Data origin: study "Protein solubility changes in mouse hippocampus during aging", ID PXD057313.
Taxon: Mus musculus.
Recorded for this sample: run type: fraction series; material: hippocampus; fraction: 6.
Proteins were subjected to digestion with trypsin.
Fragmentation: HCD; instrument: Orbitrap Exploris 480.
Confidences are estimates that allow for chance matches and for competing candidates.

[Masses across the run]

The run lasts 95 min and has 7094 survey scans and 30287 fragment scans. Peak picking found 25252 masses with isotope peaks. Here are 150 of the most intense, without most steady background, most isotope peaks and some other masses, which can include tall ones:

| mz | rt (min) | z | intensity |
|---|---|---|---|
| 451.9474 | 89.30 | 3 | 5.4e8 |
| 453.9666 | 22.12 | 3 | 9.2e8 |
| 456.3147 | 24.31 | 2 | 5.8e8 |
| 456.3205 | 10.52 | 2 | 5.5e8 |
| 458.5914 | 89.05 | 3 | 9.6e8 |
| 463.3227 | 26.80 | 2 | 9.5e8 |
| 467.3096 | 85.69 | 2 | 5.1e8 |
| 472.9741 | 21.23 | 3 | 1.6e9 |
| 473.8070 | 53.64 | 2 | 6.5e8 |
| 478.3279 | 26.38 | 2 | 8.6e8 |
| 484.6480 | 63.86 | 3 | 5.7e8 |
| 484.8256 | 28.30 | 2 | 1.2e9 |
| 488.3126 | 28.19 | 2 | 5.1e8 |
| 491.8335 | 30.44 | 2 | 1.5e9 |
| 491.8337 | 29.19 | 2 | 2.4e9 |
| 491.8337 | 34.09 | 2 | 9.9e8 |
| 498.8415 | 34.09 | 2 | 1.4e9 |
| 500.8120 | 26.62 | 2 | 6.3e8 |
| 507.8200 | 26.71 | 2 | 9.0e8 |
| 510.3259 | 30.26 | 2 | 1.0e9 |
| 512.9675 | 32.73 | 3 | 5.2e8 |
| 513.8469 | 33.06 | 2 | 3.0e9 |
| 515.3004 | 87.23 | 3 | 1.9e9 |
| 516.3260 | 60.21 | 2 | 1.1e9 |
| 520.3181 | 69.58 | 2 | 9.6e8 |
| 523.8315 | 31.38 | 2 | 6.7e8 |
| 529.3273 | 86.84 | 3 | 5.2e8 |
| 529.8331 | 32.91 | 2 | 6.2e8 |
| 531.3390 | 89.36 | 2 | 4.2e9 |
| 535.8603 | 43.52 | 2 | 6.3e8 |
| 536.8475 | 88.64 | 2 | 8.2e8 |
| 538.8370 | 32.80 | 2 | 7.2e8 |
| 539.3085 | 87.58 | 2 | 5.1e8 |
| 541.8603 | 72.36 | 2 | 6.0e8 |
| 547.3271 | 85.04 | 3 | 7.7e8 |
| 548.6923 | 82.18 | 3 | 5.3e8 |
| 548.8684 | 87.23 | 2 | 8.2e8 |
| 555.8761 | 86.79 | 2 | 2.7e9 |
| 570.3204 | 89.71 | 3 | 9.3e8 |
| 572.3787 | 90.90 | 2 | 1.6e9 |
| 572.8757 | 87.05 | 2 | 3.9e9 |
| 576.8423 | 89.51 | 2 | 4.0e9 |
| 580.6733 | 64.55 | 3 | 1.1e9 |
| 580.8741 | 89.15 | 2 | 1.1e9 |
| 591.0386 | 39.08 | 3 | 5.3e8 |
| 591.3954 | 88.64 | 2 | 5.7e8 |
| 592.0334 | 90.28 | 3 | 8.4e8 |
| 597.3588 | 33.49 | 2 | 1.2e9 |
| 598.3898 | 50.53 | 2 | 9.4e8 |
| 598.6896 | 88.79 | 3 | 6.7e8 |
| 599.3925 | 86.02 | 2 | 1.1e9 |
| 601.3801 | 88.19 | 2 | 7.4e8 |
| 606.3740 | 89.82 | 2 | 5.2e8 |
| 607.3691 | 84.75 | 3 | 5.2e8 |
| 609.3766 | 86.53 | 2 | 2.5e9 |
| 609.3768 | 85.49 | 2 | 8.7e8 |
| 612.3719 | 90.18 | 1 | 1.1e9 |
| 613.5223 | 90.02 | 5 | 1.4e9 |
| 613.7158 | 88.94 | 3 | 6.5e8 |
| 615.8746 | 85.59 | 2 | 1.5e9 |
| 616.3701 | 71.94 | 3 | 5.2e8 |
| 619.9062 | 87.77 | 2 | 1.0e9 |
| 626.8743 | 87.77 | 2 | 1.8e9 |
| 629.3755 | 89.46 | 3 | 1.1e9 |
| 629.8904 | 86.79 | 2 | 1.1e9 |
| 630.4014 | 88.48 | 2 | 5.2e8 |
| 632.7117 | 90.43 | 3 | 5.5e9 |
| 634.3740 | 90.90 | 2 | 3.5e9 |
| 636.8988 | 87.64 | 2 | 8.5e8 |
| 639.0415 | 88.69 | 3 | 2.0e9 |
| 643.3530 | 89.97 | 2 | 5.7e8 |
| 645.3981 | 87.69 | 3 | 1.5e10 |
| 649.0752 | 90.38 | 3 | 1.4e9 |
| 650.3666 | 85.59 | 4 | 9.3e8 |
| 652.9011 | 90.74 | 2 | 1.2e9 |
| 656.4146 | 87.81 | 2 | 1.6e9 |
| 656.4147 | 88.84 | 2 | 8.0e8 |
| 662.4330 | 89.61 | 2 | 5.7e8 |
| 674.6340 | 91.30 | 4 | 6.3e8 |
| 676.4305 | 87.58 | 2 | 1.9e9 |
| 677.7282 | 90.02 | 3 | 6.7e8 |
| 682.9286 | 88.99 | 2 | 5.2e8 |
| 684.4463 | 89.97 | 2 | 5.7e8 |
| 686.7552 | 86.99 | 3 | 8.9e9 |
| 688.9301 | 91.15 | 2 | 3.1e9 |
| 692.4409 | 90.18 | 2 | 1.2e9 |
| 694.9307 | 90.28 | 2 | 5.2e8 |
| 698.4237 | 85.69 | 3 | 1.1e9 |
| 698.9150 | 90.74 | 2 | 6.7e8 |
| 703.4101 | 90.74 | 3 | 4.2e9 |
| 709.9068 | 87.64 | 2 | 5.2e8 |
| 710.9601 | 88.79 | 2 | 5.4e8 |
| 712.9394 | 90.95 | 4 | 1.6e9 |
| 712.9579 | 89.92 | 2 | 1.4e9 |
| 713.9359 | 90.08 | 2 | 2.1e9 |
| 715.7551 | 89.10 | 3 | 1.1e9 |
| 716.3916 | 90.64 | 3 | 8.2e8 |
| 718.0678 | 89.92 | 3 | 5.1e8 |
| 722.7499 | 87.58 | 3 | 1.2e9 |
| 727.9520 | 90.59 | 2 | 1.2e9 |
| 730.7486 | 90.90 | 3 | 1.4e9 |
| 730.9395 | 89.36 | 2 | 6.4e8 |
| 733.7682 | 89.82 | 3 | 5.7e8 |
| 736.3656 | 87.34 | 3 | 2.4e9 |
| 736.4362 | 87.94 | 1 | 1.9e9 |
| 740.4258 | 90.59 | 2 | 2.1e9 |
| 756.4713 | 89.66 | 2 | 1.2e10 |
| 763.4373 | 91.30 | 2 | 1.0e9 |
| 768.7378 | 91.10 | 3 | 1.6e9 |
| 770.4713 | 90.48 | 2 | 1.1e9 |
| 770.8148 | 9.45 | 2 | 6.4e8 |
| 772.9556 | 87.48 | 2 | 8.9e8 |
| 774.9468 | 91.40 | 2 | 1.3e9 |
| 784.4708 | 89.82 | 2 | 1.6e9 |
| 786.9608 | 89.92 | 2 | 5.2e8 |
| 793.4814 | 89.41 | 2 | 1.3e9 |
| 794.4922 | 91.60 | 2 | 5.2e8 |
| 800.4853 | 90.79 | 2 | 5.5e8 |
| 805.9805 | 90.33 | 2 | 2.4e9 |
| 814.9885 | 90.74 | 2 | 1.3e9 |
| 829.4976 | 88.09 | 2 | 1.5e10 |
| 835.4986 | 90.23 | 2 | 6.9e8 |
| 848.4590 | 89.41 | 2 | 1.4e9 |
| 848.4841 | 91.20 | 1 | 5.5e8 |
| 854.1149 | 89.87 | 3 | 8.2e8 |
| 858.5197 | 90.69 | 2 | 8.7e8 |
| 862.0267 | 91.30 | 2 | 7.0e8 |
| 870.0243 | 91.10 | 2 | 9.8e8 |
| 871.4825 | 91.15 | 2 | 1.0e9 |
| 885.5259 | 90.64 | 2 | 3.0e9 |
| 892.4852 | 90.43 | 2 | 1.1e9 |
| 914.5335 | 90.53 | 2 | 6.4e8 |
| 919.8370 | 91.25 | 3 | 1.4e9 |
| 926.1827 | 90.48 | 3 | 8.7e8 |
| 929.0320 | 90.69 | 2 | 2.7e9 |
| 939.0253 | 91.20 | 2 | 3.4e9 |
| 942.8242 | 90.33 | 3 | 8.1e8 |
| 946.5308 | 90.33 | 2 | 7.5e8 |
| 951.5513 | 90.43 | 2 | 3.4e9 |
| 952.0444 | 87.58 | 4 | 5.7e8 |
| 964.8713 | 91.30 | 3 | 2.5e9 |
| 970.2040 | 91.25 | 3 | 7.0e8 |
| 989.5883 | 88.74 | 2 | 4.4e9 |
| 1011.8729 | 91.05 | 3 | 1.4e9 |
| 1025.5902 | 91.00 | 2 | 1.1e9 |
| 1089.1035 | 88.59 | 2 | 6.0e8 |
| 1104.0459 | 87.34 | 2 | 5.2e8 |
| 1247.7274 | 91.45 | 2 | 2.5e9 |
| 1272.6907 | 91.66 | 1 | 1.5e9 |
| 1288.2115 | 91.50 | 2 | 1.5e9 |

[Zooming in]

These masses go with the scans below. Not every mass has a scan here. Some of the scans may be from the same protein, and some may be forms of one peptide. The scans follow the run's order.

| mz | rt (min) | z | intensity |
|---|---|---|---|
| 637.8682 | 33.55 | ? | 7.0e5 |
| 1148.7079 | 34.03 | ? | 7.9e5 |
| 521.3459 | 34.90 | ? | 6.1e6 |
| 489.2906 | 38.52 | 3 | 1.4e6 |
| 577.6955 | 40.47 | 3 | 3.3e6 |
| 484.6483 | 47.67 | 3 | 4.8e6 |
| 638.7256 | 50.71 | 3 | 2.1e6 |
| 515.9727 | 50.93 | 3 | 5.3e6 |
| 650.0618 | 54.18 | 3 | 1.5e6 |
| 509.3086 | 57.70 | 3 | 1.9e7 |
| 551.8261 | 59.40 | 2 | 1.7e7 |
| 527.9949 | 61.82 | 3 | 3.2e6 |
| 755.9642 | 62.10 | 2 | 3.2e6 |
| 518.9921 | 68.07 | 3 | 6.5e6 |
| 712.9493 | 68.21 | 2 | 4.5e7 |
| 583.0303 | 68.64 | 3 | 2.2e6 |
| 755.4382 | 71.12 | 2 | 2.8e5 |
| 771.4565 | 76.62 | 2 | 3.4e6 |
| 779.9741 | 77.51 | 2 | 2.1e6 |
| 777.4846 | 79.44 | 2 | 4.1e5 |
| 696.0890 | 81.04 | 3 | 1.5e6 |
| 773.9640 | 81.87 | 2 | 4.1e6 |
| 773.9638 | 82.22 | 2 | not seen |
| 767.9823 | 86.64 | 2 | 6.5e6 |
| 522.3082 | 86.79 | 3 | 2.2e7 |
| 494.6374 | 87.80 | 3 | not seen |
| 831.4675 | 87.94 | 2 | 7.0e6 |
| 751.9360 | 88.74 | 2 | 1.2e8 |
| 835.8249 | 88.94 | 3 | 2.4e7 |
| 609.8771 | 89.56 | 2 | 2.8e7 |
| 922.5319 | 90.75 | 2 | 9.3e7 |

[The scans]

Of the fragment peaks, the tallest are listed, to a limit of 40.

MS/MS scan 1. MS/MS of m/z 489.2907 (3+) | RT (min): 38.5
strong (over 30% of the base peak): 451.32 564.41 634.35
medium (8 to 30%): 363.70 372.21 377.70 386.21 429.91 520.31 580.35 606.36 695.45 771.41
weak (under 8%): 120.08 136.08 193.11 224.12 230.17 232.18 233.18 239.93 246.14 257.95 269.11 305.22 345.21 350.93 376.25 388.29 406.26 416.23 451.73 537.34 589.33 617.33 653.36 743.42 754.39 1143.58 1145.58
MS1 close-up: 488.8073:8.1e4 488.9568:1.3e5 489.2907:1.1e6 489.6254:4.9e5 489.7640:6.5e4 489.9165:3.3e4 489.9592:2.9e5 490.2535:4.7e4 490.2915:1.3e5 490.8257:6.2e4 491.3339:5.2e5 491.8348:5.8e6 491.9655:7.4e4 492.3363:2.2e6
Assignments:
| m/z | ion |
|---|---|
| 451.32 | y1 |
| 564.41 | y2 |
| 695.45 | y3 |
| 406.26 | b1 |
| 520.31 | b2 |
| 634.35 | b3 |
| 771.41 | b4 |
| 386.21 | b4++ |
| 451.73 | b5++ |
| 617.33 | b3-NH3 |
| 754.39 | b4-NH3 |
| 377.70 | b4-NH3++ |
| 606.36 | a3 |
| 743.42 | a4 |
| 269.11 | int(HM) |
| 305.22 | whole tag |
Putative peptide: [TMTpro]-TNNHMLK[TMTpro]
Reliability: almost certain, 99%
From: Serine/threonine-protein kinase PRP4 homolog (Prp4k, Q61136)

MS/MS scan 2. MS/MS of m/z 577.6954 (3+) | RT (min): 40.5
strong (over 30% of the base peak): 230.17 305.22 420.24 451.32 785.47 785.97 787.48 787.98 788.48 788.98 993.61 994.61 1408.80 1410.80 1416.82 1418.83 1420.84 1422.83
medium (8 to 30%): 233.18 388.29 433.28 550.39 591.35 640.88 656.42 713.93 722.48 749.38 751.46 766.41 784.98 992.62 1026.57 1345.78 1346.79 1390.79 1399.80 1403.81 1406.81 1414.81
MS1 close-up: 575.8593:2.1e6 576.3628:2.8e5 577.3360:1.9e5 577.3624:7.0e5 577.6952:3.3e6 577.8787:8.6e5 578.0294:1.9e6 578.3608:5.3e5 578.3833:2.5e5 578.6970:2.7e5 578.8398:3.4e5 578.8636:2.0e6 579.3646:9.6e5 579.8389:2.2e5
Assignments:
| m/z | ion |
|---|---|
| 451.32 | y1 |
| 550.39 | y2 |
| 656.42 | y7++ |
| 420.24 | b1 |
| 749.38 | b5 |
| 591.35 | b6++ |
| 640.88 | b7++ |
| 305.22 | whole tag |
Putative peptide: [TMTpro]-DASGNK[TMTpro]VK[TMTpro]
Reliability: highly likely, 90%
From: Phosphoglycerate kinase 1 (Pgk1, P09411)

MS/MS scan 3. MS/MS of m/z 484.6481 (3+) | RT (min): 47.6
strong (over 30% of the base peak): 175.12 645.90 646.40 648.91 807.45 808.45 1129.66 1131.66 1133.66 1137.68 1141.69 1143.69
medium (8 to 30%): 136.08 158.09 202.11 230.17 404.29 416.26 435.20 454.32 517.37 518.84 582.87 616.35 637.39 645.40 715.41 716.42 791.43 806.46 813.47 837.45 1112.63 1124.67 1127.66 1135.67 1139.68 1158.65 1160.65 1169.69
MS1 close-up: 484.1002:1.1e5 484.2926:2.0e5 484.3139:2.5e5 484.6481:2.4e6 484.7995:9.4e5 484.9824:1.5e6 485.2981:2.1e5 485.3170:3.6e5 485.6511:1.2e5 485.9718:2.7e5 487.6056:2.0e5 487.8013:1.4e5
Assignments:
| m/z | ion |
|---|---|
| 175.12 | y1 |
| 416.26 | y3 |
| 616.35 | y5 |
| 715.41 | y6 |
| 454.32 | b3++ |
| 518.84 | b4++ |
| 582.87 | b5++ |
| 158.09 | y1-NH3 |
Putative peptide: [TMTpro]-K[TMTpro]VAEQLR
Reliability: almost certain, 98%
From: Microtubule-actin cross-linking factor 1, isoforms 1/2/3/4 (Macf1, Q9QXZ0)

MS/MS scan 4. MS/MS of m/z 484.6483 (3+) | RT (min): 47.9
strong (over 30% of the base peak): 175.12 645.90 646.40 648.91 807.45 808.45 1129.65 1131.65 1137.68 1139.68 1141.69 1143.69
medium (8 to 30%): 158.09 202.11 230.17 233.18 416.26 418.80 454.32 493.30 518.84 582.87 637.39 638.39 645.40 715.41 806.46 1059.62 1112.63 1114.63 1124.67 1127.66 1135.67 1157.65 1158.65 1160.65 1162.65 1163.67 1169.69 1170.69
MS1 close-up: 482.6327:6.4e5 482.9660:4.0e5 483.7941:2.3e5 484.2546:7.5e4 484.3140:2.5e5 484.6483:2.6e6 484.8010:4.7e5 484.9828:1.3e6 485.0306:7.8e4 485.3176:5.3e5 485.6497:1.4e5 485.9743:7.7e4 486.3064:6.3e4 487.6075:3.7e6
Same precursor as scan 3 and at about the same time. The peaks in common include scan 3's b3++, b4++, b5++, y1, y3 and y6.
Assignments:
| m/z | ion |
|---|---|
| 175.12 | y1 |
| 416.26 | y3 |
| 715.41 | y6 |
| 418.80 | b2++ |
| 454.32 | b3++ |
| 518.84 | b4++ |
| 582.87 | b5++ |
| 158.09 | y1-NH3 |
Putative peptide: [TMTpro]-K[TMTpro]VAEQLR
Reliability: highly likely, 95%
From: Microtubule-actin cross-linking factor 1, isoforms 1/2/3/4 (Macf1, Q9QXZ0)

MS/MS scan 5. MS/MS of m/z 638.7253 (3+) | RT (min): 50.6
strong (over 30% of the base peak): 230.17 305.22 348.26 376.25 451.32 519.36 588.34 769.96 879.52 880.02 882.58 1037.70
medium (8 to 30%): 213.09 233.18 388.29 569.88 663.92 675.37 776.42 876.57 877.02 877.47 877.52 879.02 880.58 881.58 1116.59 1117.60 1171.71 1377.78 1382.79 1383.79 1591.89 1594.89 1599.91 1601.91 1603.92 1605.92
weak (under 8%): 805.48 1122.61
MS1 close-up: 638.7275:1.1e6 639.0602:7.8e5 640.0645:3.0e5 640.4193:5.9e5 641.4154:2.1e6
Assignments:
| m/z | ion |
|---|---|
| 451.32 | y1 |
| 1037.70 | y4 |
| 519.36 | y4++ |
| 569.88 | y5++ |
| 663.92 | y7++ |
| 769.96 | y9++ |
| 376.25 | b1 |
| 588.34 | b3 |
| 675.37 | b4 |
| 776.42 | b5 |
| 877.47 | b6 |
| 348.26 | a1 |
| 213.09 | int(PD) |
| 305.22 | whole tag |
Putative peptide: [TMTpro]-APDSTTPGK[TMTpro]K[TMTpro]
Reliability: almost certain, 99%
From: Brefeldin A-inhibited guanine nucleotide-exchange protein 1 (Arfgef1, G3X9K3)

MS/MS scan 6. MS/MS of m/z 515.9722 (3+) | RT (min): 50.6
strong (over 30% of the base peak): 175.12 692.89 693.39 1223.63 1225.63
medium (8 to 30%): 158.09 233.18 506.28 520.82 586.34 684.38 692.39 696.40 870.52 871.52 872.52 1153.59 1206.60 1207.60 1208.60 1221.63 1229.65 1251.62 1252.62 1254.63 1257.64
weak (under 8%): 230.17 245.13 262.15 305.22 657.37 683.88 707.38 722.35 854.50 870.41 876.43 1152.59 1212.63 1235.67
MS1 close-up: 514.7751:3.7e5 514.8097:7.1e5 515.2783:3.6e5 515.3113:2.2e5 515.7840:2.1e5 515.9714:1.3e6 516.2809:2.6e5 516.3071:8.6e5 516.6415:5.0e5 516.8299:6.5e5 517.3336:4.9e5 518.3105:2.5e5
Assignments:
| m/z | ion |
|---|---|
| 175.12 | y1 |
| 262.15 | y2 |
| 506.28 | y4 |
| 722.35 | y6 |
| 520.82 | b4++ |
| 586.34 | b5++ |
| 158.09 | y1-NH3 |
| 245.13 | y2-NH3 |
| 305.22 | whole tag |
Putative peptide: [TMTpro]-SK[TMTpro]SEMLSR
Reliability: almost certain, 99%
From: Immunoglobulin-like domain-containing receptor 2 (Ildr2, B5TVM2)

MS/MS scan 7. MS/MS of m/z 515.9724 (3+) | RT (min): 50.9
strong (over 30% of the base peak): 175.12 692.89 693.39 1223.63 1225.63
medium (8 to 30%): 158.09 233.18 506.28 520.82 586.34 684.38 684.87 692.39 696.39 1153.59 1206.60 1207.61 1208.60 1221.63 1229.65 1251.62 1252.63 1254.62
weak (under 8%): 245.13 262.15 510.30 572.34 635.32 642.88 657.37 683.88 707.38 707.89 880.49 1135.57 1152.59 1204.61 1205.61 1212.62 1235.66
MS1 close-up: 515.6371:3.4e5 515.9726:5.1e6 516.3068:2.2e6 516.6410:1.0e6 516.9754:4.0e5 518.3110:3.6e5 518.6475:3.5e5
The same precursor as scan 6 and at about the same time. Recurring here: scan 6's b4++, b5++, y1, y2 and y4.
Assignments:
| m/z | ion |
|---|---|
| 175.12 | y1 |
| 262.15 | y2 |
| 506.28 | y4 |
| 635.32 | y5 |
| 520.82 | b4++ |
| 586.34 | b5++ |
| 642.88 | b6++ |
| 158.09 | y1-NH3 |
| 245.13 | y2-NH3 |
Putative peptide: [TMTpro]-SK[TMTpro]SEMLSR
Reliability: almost certain, 99%
From: Immunoglobulin-like domain-containing receptor 2 (Ildr2, B5TVM2)

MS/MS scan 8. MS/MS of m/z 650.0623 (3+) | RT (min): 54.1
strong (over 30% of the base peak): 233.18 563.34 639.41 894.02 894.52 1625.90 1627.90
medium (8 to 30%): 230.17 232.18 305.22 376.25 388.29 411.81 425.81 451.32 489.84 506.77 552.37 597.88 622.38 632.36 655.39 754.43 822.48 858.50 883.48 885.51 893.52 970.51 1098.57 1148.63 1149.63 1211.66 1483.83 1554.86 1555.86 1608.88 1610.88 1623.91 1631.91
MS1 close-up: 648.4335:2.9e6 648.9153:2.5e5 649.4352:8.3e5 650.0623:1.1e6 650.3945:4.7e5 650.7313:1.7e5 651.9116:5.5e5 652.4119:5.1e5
Assignments:
| m/z | ion |
|---|---|
| 451.32 | y1 |
| 552.37 | y2 |
| 639.41 | y3 |
| 754.43 | y4 |
| 883.48 | y5 |
| 970.51 | y6 |
| 1098.57 | y7 |
| 1211.66 | y8 |
| 425.81 | b2++ |
| 489.84 | b3++ |
| 597.88 | b5++ |
| 655.39 | b6++ |
| 622.38 | y3-NH3 |
| 305.22 | whole tag |
Putative peptide: [TMTpro]-K[TMTpro]LQSEDSTK[TMTpro]
Reliability: almost certain, 99%
From: Tyrosine-protein kinase BAZ1B (Baz1b, Q9Z277)

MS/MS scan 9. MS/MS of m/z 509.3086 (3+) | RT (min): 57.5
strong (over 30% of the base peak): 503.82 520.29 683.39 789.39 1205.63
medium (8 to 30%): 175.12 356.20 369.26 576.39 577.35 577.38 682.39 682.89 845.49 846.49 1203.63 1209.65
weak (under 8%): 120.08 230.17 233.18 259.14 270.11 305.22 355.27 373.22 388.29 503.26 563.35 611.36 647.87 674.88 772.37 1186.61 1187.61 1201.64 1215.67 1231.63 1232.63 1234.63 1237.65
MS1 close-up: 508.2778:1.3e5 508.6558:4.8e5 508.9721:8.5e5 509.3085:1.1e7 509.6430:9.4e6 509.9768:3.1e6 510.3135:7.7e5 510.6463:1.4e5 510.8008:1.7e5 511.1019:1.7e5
Assignments:
| m/z | ion |
|---|---|
| 175.12 | y1 |
| 373.22 | y3 |
| 520.29 | y4 |
| 789.39 | y7 |
| 369.26 | b1++ |
| 503.82 | b4++ |
| 577.35 | b5++ |
| 259.14 | y2-NH3 |
| 356.20 | y3-NH3 |
| 503.26 | y4-NH3 |
| 772.37 | y7-NH3 |
| 270.11 | int(PGD) |
| 120.08 | immonium F |
| 305.22 | whole tag |
Putative peptide: [TMTpro]-K[TMTpro]PGDFPTR
Reliability: almost certain, 98%
From: Immunoglobulin-like domain-containing receptor 2 (Ildr2, B5TVM2)

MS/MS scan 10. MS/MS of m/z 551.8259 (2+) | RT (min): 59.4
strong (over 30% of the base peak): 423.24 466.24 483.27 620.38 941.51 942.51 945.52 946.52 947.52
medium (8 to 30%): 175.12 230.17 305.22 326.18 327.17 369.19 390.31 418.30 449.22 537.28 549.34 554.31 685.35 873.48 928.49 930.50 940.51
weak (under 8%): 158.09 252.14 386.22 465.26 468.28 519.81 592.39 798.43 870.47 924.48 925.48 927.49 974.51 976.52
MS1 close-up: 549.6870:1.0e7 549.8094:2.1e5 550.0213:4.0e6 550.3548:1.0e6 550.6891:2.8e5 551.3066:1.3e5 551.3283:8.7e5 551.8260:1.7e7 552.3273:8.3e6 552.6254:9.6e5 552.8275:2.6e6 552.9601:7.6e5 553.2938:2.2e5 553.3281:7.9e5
Assignments:
| m/z | ion |
|---|---|
| 175.12 | y1 |
| 386.22 | y4 |
| 483.27 | y5 |
| 554.31 | y6 |
| 685.35 | y7 |
| 418.30 | b1 |
| 549.34 | b2 |
| 620.38 | b3 |
| 158.09 | y1-NH3 |
| 369.19 | y4-NH3 |
| 466.24 | y5-NH3 |
| 537.28 | y6-NH3 |
| 390.31 | a1 |
| 592.39 | a3 |
| 252.14 | int(PPG) |
| 305.22 | whole tag |
Putative peptide: [TMTpro]-IMAPPGGR
Reliability: almost certain, 99%
From: Dihydropyrimidinase-related protein 4 (Dpysl4, O35098)

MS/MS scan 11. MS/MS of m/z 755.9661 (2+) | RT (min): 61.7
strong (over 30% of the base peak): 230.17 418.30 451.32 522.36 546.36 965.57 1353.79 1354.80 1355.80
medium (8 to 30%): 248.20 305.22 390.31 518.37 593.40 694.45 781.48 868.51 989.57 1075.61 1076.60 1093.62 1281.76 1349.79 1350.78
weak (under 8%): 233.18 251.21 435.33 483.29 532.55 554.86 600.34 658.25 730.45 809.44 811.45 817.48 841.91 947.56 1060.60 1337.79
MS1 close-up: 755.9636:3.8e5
Assignments:
| m/z | ion |
|---|---|
| 451.32 | y1 |
| 522.36 | y2 |
| 593.40 | y3 |
| 694.45 | y4 |
| 781.48 | y5 |
| 868.51 | y6 |
| 965.57 | y7 |
| 483.29 | y7++ |
| 1093.62 | y8 |
| 418.30 | b1 |
| 546.36 | b2 |
| 730.45 | b4 |
| 817.48 | b5 |
| 989.57 | b7 |
| 1060.60 | b8 |
| 947.56 | y7-H2O |
| 1075.61 | y8-H2O |
| 1076.60 | y8-NH3 |
| 390.31 | a1 |
| 518.37 | a2 |
| 305.22 | whole tag |
Putative peptide: [TMTpro]-LQPSSTAAK[TMTpro]
Reliability: almost certain, 99%
From: Corrinoid adenosyltransferase MMAB (Mmab, Q9D273)

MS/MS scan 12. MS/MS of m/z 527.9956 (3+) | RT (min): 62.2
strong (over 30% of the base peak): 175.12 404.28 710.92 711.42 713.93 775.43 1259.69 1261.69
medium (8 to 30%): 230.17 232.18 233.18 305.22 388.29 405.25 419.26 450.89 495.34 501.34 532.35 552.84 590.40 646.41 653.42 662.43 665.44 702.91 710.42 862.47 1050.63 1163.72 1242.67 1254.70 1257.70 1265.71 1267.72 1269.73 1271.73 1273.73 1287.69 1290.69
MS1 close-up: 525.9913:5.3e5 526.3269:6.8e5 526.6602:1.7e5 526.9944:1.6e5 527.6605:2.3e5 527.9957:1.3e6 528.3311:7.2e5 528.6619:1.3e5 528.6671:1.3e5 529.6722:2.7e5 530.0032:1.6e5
Assignments:
| m/z | ion |
|---|---|
| 175.12 | y1 |
| 404.28 | y4++ |
| 1050.63 | y6 |
| 1163.72 | y7 |
| 419.26 | b1 |
| 532.35 | b2 |
| 775.43 | b4 |
| 862.47 | b5 |
| 590.40 | y2-NH3 |
| 305.22 | whole tag |
Putative peptide: [TMTpro]-NLQDSIK[TMTpro]R
Reliability: almost certain, 98%
From: Microtubule-actin cross-linking factor 1, isoforms 1/2/3/4 (Macf1, Q9QXZ0)

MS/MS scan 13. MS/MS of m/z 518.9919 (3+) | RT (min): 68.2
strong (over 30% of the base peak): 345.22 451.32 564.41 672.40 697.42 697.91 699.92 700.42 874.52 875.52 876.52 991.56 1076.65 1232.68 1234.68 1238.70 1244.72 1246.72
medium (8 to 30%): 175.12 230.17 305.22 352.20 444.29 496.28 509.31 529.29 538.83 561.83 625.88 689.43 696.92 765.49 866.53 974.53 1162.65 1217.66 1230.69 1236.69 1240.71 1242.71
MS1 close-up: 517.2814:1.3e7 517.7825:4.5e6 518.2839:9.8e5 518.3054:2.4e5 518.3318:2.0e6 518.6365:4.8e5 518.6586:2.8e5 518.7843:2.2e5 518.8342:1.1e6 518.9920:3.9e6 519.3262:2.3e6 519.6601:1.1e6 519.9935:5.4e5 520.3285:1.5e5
Assignments:
| m/z | ion |
|---|---|
| 451.32 | y1 |
| 564.41 | y2 |
| 765.49 | y4 |
| 866.53 | y5 |
| 689.43 | b3 |
| 345.22 | b3++ |
| 991.56 | b6 |
| 496.28 | b6++ |
| 538.83 | y7-H2O++ |
| 672.40 | b3-NH3 |
| 974.53 | b6-NH3 |
| 305.22 | whole tag |
Putative peptide: [TMTpro]-RLDTSNLK[TMTpro]
Reliability: highly likely, 95%
From: Rho guanine nucleotide exchange factor 12 (Arhgef12, Q8R4H2)

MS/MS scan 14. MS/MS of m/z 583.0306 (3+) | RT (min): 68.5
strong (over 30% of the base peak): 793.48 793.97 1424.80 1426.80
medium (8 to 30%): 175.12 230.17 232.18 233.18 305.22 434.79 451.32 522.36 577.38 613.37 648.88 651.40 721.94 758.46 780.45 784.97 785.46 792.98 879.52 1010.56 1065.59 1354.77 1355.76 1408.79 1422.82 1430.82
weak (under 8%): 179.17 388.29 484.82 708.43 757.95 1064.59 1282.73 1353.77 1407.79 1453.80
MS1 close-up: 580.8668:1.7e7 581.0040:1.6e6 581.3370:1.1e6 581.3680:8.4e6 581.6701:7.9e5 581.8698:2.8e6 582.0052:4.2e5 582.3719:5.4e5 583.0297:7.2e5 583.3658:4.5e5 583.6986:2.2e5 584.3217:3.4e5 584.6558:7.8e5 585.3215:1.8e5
Assignments:
| m/z | ion |
|---|---|
| 451.32 | y1 |
| 522.36 | y2 |
| 651.40 | y3 |
| 780.45 | y4 |
| 879.52 | y5 |
| 1010.56 | y6 |
| 434.79 | b2++ |
| 613.37 | b5++ |
| 648.88 | b6++ |
| 305.22 | whole tag |
Putative peptide: [TMTpro]-K[TMTpro]MVEEAK[TMTpro]
Reliability: almost certain, 99%
From: Tyrosine-protein kinase BAZ1B (Baz1b, Q9Z277)

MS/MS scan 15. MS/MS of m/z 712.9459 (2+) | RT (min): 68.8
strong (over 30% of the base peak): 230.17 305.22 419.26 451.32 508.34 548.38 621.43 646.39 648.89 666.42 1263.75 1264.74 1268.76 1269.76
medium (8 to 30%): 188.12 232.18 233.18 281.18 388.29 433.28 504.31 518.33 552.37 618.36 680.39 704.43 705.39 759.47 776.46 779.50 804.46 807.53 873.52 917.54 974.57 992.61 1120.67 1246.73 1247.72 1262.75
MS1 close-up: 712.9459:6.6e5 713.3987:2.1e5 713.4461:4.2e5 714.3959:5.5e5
Assignments:
| m/z | ion |
|---|---|
| 451.32 | y1 |
| 508.34 | y2 |
| 621.43 | y3 |
| 807.53 | y5 |
| 992.61 | y7 |
| 433.28 | b1 |
| 618.36 | b3 |
| 705.39 | b4 |
| 804.46 | b5 |
| 917.54 | b6 |
| 974.57 | b7 |
| 776.46 | a5 |
| 704.43 | precursor-NH3++ |
| 305.22 | whole tag |
Putative peptide: [TMTpro]-QGQSVLGK[TMTpro]
Reliability: highly likely, 90%
From: Xylosyltransferase 1 (Xylt1, Q811B1)

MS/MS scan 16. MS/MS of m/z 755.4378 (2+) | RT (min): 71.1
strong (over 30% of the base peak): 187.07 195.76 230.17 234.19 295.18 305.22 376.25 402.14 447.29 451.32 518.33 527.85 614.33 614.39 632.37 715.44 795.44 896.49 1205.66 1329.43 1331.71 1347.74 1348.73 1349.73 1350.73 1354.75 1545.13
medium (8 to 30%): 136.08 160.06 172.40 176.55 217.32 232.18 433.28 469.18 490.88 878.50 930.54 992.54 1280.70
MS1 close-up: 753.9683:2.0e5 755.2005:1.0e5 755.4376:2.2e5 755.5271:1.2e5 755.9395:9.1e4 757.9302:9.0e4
Assignments:
| m/z | ion |
|---|---|
| 451.32 | y1 |
| 614.39 | y2 |
| 715.44 | y3 |
| 878.50 | y4 |
| 992.54 | y5 |
| 376.25 | b1 |
| 447.29 | b2 |
| 518.33 | b3 |
| 632.37 | b4 |
| 795.44 | b5 |
| 896.49 | b6 |
| 136.08 | immonium Y |
| 305.22 | whole tag |
Putative peptide: [TMTpro]-AAANYTYK[TMTpro]
Reliability: almost certain, 99%
From: Mastermind like transcriptional coactivator 2 (Maml2, F6U238)

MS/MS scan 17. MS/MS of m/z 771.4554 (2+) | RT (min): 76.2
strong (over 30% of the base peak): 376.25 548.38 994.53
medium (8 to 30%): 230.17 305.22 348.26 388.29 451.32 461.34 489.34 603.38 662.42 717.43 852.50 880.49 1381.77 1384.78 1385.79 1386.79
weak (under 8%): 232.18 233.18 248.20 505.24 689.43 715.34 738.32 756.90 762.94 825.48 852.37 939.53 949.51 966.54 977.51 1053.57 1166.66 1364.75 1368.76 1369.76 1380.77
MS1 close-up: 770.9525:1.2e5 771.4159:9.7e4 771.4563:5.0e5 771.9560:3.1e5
Assignments:
| m/z | ion |
|---|---|
| 451.32 | y1 |
| 548.38 | y2 |
| 662.42 | y3 |
| 825.48 | y4 |
| 939.53 | y5 |
| 1053.57 | y6 |
| 1166.66 | y7 |
| 376.25 | b1 |
| 489.34 | b2 |
| 603.38 | b3 |
| 717.43 | b4 |
| 880.49 | b5 |
| 994.53 | b6 |
| 977.51 | b6-NH3 |
| 348.26 | a1 |
| 461.34 | a2 |
| 689.43 | a4 |
| 852.50 | a5 |
| 966.54 | a6 |
| 762.94 | precursor-NH3++ |
| 505.24 | int(INNY) |
| 305.22 | whole tag |
Putative peptide: [TMTpro]-AINNYNPK[TMTpro]
Reliability: almost certain, 99%
From: YTH domain-containing family protein 3 (Ythdf3, Q8BYK6)

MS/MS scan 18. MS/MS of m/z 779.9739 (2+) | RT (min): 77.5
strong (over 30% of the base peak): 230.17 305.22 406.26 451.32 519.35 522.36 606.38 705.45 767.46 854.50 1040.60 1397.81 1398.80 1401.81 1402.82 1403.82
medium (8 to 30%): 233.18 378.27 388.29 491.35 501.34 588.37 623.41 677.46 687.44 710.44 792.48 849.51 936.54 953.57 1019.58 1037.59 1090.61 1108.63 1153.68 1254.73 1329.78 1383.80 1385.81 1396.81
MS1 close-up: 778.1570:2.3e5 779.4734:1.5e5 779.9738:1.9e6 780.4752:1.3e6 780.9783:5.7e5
Assignments:
| m/z | ion |
|---|---|
| 451.32 | y1 |
| 522.36 | y2 |
| 623.41 | y3 |
| 710.44 | y4 |
| 767.46 | y5 |
| 854.50 | y6 |
| 953.57 | y7 |
| 1040.60 | y8 |
| 1153.68 | y9 |
| 406.26 | b1 |
| 519.35 | b2 |
| 606.38 | b3 |
| 705.45 | b4 |
| 792.48 | b5 |
| 849.51 | b6 |
| 936.54 | b7 |
| 1037.59 | b8 |
| 1108.63 | b9 |
| 501.34 | b2-H2O |
| 588.37 | b3-H2O |
| 687.44 | b4-H2O |
| 1019.58 | b8-H2O |
| 1090.61 | b9-H2O |
| 378.27 | a1 |
| 491.35 | a2 |
| 677.46 | a4 |
| 305.22 | whole tag |
Putative peptide: [TMTpro]-TISVSGSTAK[TMTpro]
Reliability: almost certain, 99%
From: DmX-like protein 2 (Dmxl2, Q8BPN8)

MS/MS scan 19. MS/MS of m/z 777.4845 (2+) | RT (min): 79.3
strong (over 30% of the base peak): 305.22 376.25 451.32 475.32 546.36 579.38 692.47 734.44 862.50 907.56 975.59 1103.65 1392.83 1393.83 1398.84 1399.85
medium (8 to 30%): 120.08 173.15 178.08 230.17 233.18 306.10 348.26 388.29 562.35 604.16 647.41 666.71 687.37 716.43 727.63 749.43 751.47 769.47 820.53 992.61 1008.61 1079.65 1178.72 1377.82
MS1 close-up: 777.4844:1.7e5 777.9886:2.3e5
Assignments:
| m/z | ion |
|---|---|
| 451.32 | y1 |
| 579.38 | y2 |
| 692.47 | y3 |
| 820.53 | y4 |
| 907.56 | y5 |
| 1008.61 | y6 |
| 1079.65 | y7 |
| 1178.72 | y8 |
| 376.25 | b1 |
| 475.32 | b2 |
| 546.36 | b3 |
| 647.41 | b4 |
| 734.44 | b5 |
| 862.50 | b6 |
| 975.59 | b7 |
| 1103.65 | b8 |
| 562.35 | y2-NH3 |
| 716.43 | b5-H2O |
| 348.26 | a1 |
| 305.22 | whole tag |
Putative peptide: [TMTpro]-AVATSQLQK[TMTpro]
Reliability: almost certain, 99%
From: E3 ubiquitin-protein ligase SHPRH (Shprh, Q7TPQ3)

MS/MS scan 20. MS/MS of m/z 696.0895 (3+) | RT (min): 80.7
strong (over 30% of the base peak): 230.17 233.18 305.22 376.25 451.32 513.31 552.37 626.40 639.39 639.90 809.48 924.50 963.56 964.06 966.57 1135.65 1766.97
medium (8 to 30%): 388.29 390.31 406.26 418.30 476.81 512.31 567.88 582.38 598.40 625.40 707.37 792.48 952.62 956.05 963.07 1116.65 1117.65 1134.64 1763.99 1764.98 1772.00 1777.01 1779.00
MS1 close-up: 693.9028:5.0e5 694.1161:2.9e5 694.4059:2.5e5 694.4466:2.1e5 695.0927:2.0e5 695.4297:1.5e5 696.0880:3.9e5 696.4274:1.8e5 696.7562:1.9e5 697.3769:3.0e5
Assignments:
| m/z | ion |
|---|---|
| 451.32 | y1 |
| 552.37 | y2 |
| 809.48 | y4 |
| 924.50 | y5 |
| 1134.64 | y7 |
| 406.26 | b1 |
| 952.62 | b3 |
| 476.81 | b3++ |
| 639.39 | b6++ |
| 305.22 | whole tag |
| 639.90 | b6++ isotope |
| 1135.65 | y7 isotope |
Putative peptide: [TMTpro]-TK[TMTpro]NPLDQETK[TMTpro]
Reliability: almost certain, 99%
From: Intraflagellar transport protein 140 homolog (Ift140, E9PY46)

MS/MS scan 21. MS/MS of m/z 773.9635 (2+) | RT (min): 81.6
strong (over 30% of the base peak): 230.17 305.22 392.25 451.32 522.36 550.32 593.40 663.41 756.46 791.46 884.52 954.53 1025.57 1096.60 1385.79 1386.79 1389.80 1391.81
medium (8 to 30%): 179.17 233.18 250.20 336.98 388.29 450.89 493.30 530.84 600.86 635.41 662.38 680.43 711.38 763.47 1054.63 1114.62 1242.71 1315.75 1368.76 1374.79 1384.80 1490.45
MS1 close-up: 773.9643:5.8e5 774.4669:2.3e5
Assignments:
| m/z | ion |
|---|---|
| 451.32 | y1 |
| 522.36 | y2 |
| 593.40 | y3 |
| 756.46 | y4 |
| 884.52 | y5 |
| 1054.63 | y7 |
| 392.25 | b1 |
| 493.30 | b2 |
| 550.32 | b3 |
| 663.41 | b4 |
| 791.46 | b5 |
| 954.53 | b6 |
| 1025.57 | b7 |
| 1096.60 | b8 |
| 635.41 | a4 |
| 763.47 | a5 |
| 305.22 | whole tag |
Putative peptide: [TMTpro]-STGLQYAAK[TMTpro]
Reliability: almost certain, 99%
From: Death-associated protein kinase 1 (Dapk1, Q80YE7)

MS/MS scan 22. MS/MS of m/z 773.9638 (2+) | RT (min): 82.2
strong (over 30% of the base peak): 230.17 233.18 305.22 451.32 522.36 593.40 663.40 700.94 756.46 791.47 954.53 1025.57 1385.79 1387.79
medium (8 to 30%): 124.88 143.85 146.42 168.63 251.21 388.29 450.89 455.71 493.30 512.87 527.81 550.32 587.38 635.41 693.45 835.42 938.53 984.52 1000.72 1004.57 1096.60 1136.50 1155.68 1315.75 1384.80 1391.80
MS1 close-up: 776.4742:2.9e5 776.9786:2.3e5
Same precursor as scan 21. The peaks in common include that scan's b5, b6, b7, b8, y1, y2, y3 and y4.
Assignments:
| m/z | ion |
|---|---|
| 451.32 | y1 |
| 522.36 | y2 |
| 593.40 | y3 |
| 756.46 | y4 |
| 1155.68 | y8 |
| 493.30 | b2 |
| 550.32 | b3 |
| 663.40 | b4 |
| 791.47 | b5 |
| 954.53 | b6 |
| 1025.57 | b7 |
| 1096.60 | b8 |
| 635.41 | a4 |
| 305.22 | whole tag |
Putative peptide: [TMTpro]-STGLQYAAK[TMTpro]
Reliability: almost certain, 99%
From: Death-associated protein kinase 1 (Dapk1, Q80YE7)

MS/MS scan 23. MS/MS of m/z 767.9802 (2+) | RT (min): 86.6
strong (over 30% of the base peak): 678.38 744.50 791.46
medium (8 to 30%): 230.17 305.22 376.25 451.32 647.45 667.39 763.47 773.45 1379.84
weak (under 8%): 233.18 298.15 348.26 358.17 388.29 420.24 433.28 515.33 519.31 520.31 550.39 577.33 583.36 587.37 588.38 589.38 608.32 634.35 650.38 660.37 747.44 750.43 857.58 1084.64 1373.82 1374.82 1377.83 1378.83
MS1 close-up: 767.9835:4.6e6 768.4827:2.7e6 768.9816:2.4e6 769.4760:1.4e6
Assignments:
| m/z | ion |
|---|---|
| 451.32 | y1 |
| 550.39 | y2 |
| 647.45 | y3 |
| 744.50 | y4 |
| 857.58 | y5 |
| 376.25 | b1 |
| 433.28 | b2 |
| 520.31 | b3 |
| 577.33 | b4 |
| 678.38 | b5 |
| 791.46 | b6 |
| 1084.64 | b9 |
| 660.37 | b5-H2O |
| 773.45 | b6-H2O |
| 348.26 | a1 |
| 650.38 | a5 |
| 763.47 | a6 |
| 305.22 | whole tag |
Putative peptide: [TMTpro]-AGSGTLPPVK[TMTpro]
Reliability: almost certain, 99%
From: Brefeldin A-inhibited guanine nucleotide-exchange protein 1 (Arfgef1, G3X9K3)

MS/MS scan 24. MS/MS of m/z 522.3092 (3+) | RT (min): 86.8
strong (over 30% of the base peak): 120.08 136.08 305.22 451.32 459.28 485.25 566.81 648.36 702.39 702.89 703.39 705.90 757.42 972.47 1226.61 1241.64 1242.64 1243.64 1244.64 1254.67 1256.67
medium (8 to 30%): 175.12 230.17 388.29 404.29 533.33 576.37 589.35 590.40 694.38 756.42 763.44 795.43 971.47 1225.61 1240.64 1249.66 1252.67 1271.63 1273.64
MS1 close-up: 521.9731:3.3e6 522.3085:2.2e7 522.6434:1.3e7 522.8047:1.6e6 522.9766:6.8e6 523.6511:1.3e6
Assignments:
| m/z | ion |
|---|---|
| 451.32 | y1 |
| 459.28 | y4++ |
| 404.29 | b1 |
| 533.33 | b2 |
| 648.36 | b3 |
| 795.43 | b4 |
| 590.40 | y2-NH3 |
| 120.08 | immonium F |
| 136.08 | immonium Y |
| 305.22 | whole tag |
Putative peptide: [TMTpro]-VEDFYRK[TMTpro]
Reliability: almost certain, 98%
From: Microtubule-actin cross-linking factor 1, isoforms 1/2/3/4 (Macf1, Q9QXZ0)

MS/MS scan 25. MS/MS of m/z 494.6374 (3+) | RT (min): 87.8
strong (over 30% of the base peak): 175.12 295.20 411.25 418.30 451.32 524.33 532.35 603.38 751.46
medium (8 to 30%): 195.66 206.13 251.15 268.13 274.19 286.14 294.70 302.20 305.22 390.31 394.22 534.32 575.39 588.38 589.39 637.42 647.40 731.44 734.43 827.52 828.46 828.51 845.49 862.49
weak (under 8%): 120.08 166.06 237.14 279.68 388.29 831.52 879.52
Assignments:
| m/z | ion |
|---|---|
| 175.12 | y1 |
| 274.19 | y2 |
| 411.25 | y3 |
| 206.13 | y3++ |
| 524.33 | y4 |
| 637.42 | y5 |
| 751.46 | y6 |
| 879.52 | y7 |
| 418.30 | b1 |
| 532.35 | b2 |
| 603.38 | b3 |
| 731.44 | b4 |
| 845.49 | b5 |
| 394.22 | y3-NH3 |
| 734.43 | y6-NH3 |
| 862.49 | y7-NH3 |
| 828.46 | b5-NH3 |
| 390.31 | a1 |
| 575.39 | a3 |
| 237.14 | int(HV) |
| 251.15 | int(IH) |
| 305.22 | whole tag |
Putative peptide: [TMTpro]-LNAQNIIHVR
Reliability: almost certain, 99%
From: Tetraspanin-15 (Tspan15, F7BWT7)

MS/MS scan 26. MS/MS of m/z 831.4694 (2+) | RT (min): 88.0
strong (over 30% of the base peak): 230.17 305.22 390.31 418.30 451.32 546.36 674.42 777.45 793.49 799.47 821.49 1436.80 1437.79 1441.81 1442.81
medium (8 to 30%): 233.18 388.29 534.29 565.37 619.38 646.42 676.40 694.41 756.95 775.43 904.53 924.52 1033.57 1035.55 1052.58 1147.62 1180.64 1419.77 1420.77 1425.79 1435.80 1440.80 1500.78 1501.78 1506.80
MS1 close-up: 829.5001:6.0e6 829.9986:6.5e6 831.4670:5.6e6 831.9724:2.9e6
Assignments:
| m/z | ion |
|---|---|
| 451.32 | y1 |
| 565.37 | y2 |
| 694.41 | y3 |
| 418.30 | b1 |
| 546.36 | b2 |
| 674.42 | b3 |
| 821.49 | b4 |
| 676.40 | y3-H2O |
| 777.45 | y4-CH4SO |
| 924.52 | y5-CH4SO |
| 1052.58 | y6-CH4SO |
| 1180.64 | y7-CH4SO |
| 904.53 | b5-CH4SO |
| 1033.57 | b6-CH4SO |
| 1147.62 | b7-CH4SO |
| 390.31 | a1 |
| 646.42 | a3 |
| 793.49 | a4 |
| 799.47 | precursor-CH4SO++ |
| 305.22 | whole tag |
Putative peptide: [TMTpro]-LQQFM[Oxidation]ENK[TMTpro]
Reliability: almost certain, 99%
From: Microtubule-actin cross-linking factor 1, isoforms 1/2/3/4 (Macf1, Q9QXZ0)

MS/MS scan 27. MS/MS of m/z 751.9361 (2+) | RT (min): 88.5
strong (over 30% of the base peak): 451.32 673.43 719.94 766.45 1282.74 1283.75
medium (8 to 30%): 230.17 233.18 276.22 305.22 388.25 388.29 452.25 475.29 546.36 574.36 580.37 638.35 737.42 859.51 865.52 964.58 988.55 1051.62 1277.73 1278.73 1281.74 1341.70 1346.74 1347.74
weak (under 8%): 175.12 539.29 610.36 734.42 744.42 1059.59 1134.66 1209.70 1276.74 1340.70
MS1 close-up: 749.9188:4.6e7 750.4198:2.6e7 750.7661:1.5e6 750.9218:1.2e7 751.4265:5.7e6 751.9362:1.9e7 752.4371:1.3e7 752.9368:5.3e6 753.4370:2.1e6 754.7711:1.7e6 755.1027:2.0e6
Assignments:
| m/z | ion |
|---|---|
| 451.32 | y1 |
| 580.37 | y2 |
| 766.45 | y3 |
| 865.52 | y4 |
| 964.58 | y5 |
| 1051.62 | y6 |
| 452.25 | b1 |
| 539.29 | b2 |
| 638.35 | b3 |
| 737.42 | b4 |
| 475.29 | b2-CH4SO |
| 574.36 | b3-CH4SO |
| 673.43 | b4-CH4SO |
| 859.51 | b5-CH4SO |
| 988.55 | b6-CH4SO |
| 610.36 | a3 |
| 719.94 | precursor-CH4SO++ |
| 305.22 | whole tag |
Putative peptide: [TMTpro]-M[Oxidation]SVVWEK[TMTpro]
Reliability: almost certain, 99%
From: Dihydropyrimidinase-related protein 4 (Dpysl4, O35098)

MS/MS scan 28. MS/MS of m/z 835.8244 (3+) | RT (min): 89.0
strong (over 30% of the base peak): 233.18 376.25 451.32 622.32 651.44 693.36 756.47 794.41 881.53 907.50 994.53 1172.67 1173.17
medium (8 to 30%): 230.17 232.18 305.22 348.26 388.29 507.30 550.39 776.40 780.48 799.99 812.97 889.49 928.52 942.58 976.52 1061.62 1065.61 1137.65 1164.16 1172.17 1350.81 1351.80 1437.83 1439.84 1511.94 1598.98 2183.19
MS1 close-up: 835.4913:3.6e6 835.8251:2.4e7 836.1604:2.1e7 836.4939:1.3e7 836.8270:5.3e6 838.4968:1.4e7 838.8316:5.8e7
Assignments:
| m/z | ion |
|---|---|
| 451.32 | y1 |
| 550.39 | y2 |
| 651.44 | y3 |
| 780.48 | y4 |
| 881.53 | y5 |
| 1511.94 | y8 |
| 756.47 | y8++ |
| 1598.98 | y9 |
| 799.99 | y9++ |
| 942.58 | y12++ |
| 1065.61 | y14++ |
| 376.25 | b1 |
| 507.30 | b2 |
| 622.32 | b3 |
| 693.36 | b4 |
| 794.41 | b5 |
| 907.50 | b6 |
| 994.53 | b7 |
| 812.97 | b10++ |
| 776.40 | b5-H2O |
| 889.49 | b6-H2O |
| 976.52 | b7-H2O |
| 348.26 | a1 |
| 305.22 | whole tag |
Putative peptide: [TMTpro]-AMDATLSPTK[TMTpro]TETVK[TMTpro]
Reliability: almost certain, 99%
From: Microtubule-actin cross-linking factor 1, isoforms 1/2/3/4 (Macf1, Q9QXZ0)

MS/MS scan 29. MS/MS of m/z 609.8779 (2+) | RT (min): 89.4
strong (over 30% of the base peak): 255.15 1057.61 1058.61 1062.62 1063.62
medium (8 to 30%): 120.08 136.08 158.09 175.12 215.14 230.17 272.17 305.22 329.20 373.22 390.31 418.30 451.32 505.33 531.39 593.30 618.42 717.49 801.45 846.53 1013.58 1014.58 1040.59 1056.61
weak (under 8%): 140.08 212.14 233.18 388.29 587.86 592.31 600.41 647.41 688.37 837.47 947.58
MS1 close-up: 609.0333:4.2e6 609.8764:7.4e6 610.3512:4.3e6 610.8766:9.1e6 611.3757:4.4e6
Assignments:
| m/z | ion |
|---|---|
| 175.12 | y1 |
| 272.17 | y2 |
| 373.22 | y3 |
| 688.37 | y6 |
| 801.45 | y7 |
| 418.30 | b1 |
| 531.39 | b2 |
| 618.42 | b3 |
| 717.49 | b4 |
| 846.53 | b5 |
| 947.58 | b6 |
| 158.09 | y1-NH3 |
| 255.15 | y2-NH3 |
| 600.41 | b3-H2O |
| 390.31 | a1 |
| 305.22 | whole tag |
Putative peptide: [TMTpro]-LLSVETPR
Reliability: almost certain, 99%
From: Death-associated protein kinase 1 (Dapk1, Q80YE7)

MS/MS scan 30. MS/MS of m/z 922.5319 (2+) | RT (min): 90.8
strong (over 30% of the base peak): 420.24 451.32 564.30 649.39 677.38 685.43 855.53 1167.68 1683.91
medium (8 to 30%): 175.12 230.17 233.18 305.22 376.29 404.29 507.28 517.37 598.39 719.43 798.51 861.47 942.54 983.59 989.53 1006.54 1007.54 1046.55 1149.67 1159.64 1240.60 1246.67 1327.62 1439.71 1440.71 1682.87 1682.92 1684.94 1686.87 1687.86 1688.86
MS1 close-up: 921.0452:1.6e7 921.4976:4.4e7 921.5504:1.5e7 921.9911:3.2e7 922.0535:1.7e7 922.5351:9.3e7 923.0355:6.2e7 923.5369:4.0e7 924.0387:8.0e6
Assignments:
| m/z | ion |
|---|---|
| 451.32 | y1 |
| 598.39 | y2 |
| 685.43 | y3 |
| 798.51 | y4 |
| 855.53 | y5 |
| 983.59 | y6 |
| 1167.68 | y8 |
| 420.24 | b1 |
| 507.28 | b2 |
| 564.30 | b3 |
| 677.38 | b4 |
| 861.47 | b6 |
| 989.53 | b7 |
| 1046.55 | b8 |
| 1159.64 | b9 |
| 1246.67 | b10 |
| 1149.67 | y8-H2O |
| 649.39 | a4 |
| 305.22 | whole tag |
Putative peptide: [TMTpro]-DSGLPSQGLSFK[TMTpro]
Reliability: almost certain, 99%
From: Disks large homolog 2 (Dlg2, Q91XM9)

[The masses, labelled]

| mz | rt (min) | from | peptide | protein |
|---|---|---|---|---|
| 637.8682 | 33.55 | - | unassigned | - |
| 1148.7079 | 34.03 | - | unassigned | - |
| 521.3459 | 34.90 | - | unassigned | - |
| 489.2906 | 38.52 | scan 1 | [TMTpro]-TNNHMLK[TMTpro] | Prp4k |
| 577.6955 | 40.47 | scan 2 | [TMTpro]-DASGNK[TMTpro]VK[TMTpro] | Pgk1 |
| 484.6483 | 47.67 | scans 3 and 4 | [TMTpro]-K[TMTpro]VAEQLR | Macf1 |
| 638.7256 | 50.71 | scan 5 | [TMTpro]-APDSTTPGK[TMTpro]K[TMTpro] | Arfgef1 |
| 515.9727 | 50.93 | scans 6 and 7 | [TMTpro]-SK[TMTpro]SEMLSR | Ildr2 |
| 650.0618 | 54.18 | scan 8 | [TMTpro]-K[TMTpro]LQSEDSTK[TMTpro] | Baz1b |
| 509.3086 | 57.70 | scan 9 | [TMTpro]-K[TMTpro]PGDFPTR | Ildr2 |
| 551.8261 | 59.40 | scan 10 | [TMTpro]-IMAPPGGR | Dpysl4 |
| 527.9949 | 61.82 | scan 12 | [TMTpro]-NLQDSIK[TMTpro]R | Macf1 |
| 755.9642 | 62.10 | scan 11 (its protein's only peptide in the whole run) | [TMTpro]-LQPSSTAAK[TMTpro] | Mmab (rests on one peptide) |
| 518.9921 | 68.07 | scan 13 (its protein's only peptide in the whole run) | [TMTpro]-RLDTSNLK[TMTpro] | Arhgef12 (rests on one peptide) |
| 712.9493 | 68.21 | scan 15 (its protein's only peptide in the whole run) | [TMTpro]-QGQSVLGK[TMTpro] | Xylt1 (rests on one peptide) |
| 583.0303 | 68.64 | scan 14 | [TMTpro]-K[TMTpro]MVEEAK[TMTpro] | Baz1b |
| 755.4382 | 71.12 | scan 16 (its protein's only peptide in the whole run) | [TMTpro]-AAANYTYK[TMTpro] | Maml2 (rests on one peptide) |
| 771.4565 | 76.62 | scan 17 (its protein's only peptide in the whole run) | [TMTpro]-AINNYNPK[TMTpro] | Ythdf3 (rests on one peptide) |
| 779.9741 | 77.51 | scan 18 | [TMTpro]-TISVSGSTAK[TMTpro] | Dmxl2 |
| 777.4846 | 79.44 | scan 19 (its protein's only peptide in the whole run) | [TMTpro]-AVATSQLQK[TMTpro] | Shprh (rests on one peptide) |
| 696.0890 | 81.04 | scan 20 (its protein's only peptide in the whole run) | [TMTpro]-TK[TMTpro]NPLDQETK[TMTpro] | Ift140 (rests on one peptide) |
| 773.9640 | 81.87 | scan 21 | [TMTpro]-STGLQYAAK[TMTpro] | Dapk1 |
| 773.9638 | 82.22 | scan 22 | [TMTpro]-STGLQYAAK[TMTpro] | Dapk1 |
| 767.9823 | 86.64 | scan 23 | [TMTpro]-AGSGTLPPVK[TMTpro] | Arfgef1 |
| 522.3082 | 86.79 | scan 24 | [TMTpro]-VEDFYRK[TMTpro] | Macf1 |
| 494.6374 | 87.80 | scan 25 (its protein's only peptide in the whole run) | [TMTpro]-LNAQNIIHVR | Tspan15 (rests on one peptide) |
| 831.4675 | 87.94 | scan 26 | [TMTpro]-LQQFM[Oxidation]ENK[TMTpro] | Macf1 |
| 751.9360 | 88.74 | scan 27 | [TMTpro]-M[Oxidation]SVVWEK[TMTpro] | Dpysl4 |
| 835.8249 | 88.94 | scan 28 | [TMTpro]-AMDATLSPTK[TMTpro]TETVK[TMTpro] | Macf1 |
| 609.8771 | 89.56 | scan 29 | [TMTpro]-LLSVETPR | Dapk1 |
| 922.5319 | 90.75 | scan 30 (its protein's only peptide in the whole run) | [TMTpro]-DSGLPSQGLSFK[TMTpro] | Dlg2 (rests on one peptide) |

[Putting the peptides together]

- Scans 3, 4, 12, 24, 26 and 28: 5 peptides of Microtubule-actin cross-linking factor 1, isoforms 1/2/3/4 (Macf1, Q9QXZ0). These scans cover residues 804-811, 1226-1232, 4195-4202, 4452-4466 and 5194-5200 of its 7354 residues.
- Scans 5 and 23: 2 peptides of Brefeldin A-inhibited guanine nucleotide-exchange protein 1 (Arfgef1, G3X9K3). These scans cover residues 60-69 and 116-125 of its 1846 residues.
- Scans 6, 7 and 9: 2 peptides of Immunoglobulin-like domain-containing receptor 2 (Ildr2, B5TVM2). These scans cover residues 422-429 and 649-656 of its 661 residues.
- Scans 8 and 14: 2 peptides of Tyrosine-protein kinase BAZ1B (Baz1b, Q9Z277). These scans cover residues 1121-1129 and 1138-1144 of its 1479 residues.
- Scans 10 and 27: 2 peptides of Dihydropyrimidinase-related protein 4 (Dpysl4, O35098). These scans cover residues 362-368 and 558-565 of its 572 residues.
- Scans 21, 22 and 29: 2 peptides of Death-associated protein kinase 1 (Dapk1, Q80YE7). These scans cover residues 34-42 and 1048-1055 of its 1442 residues.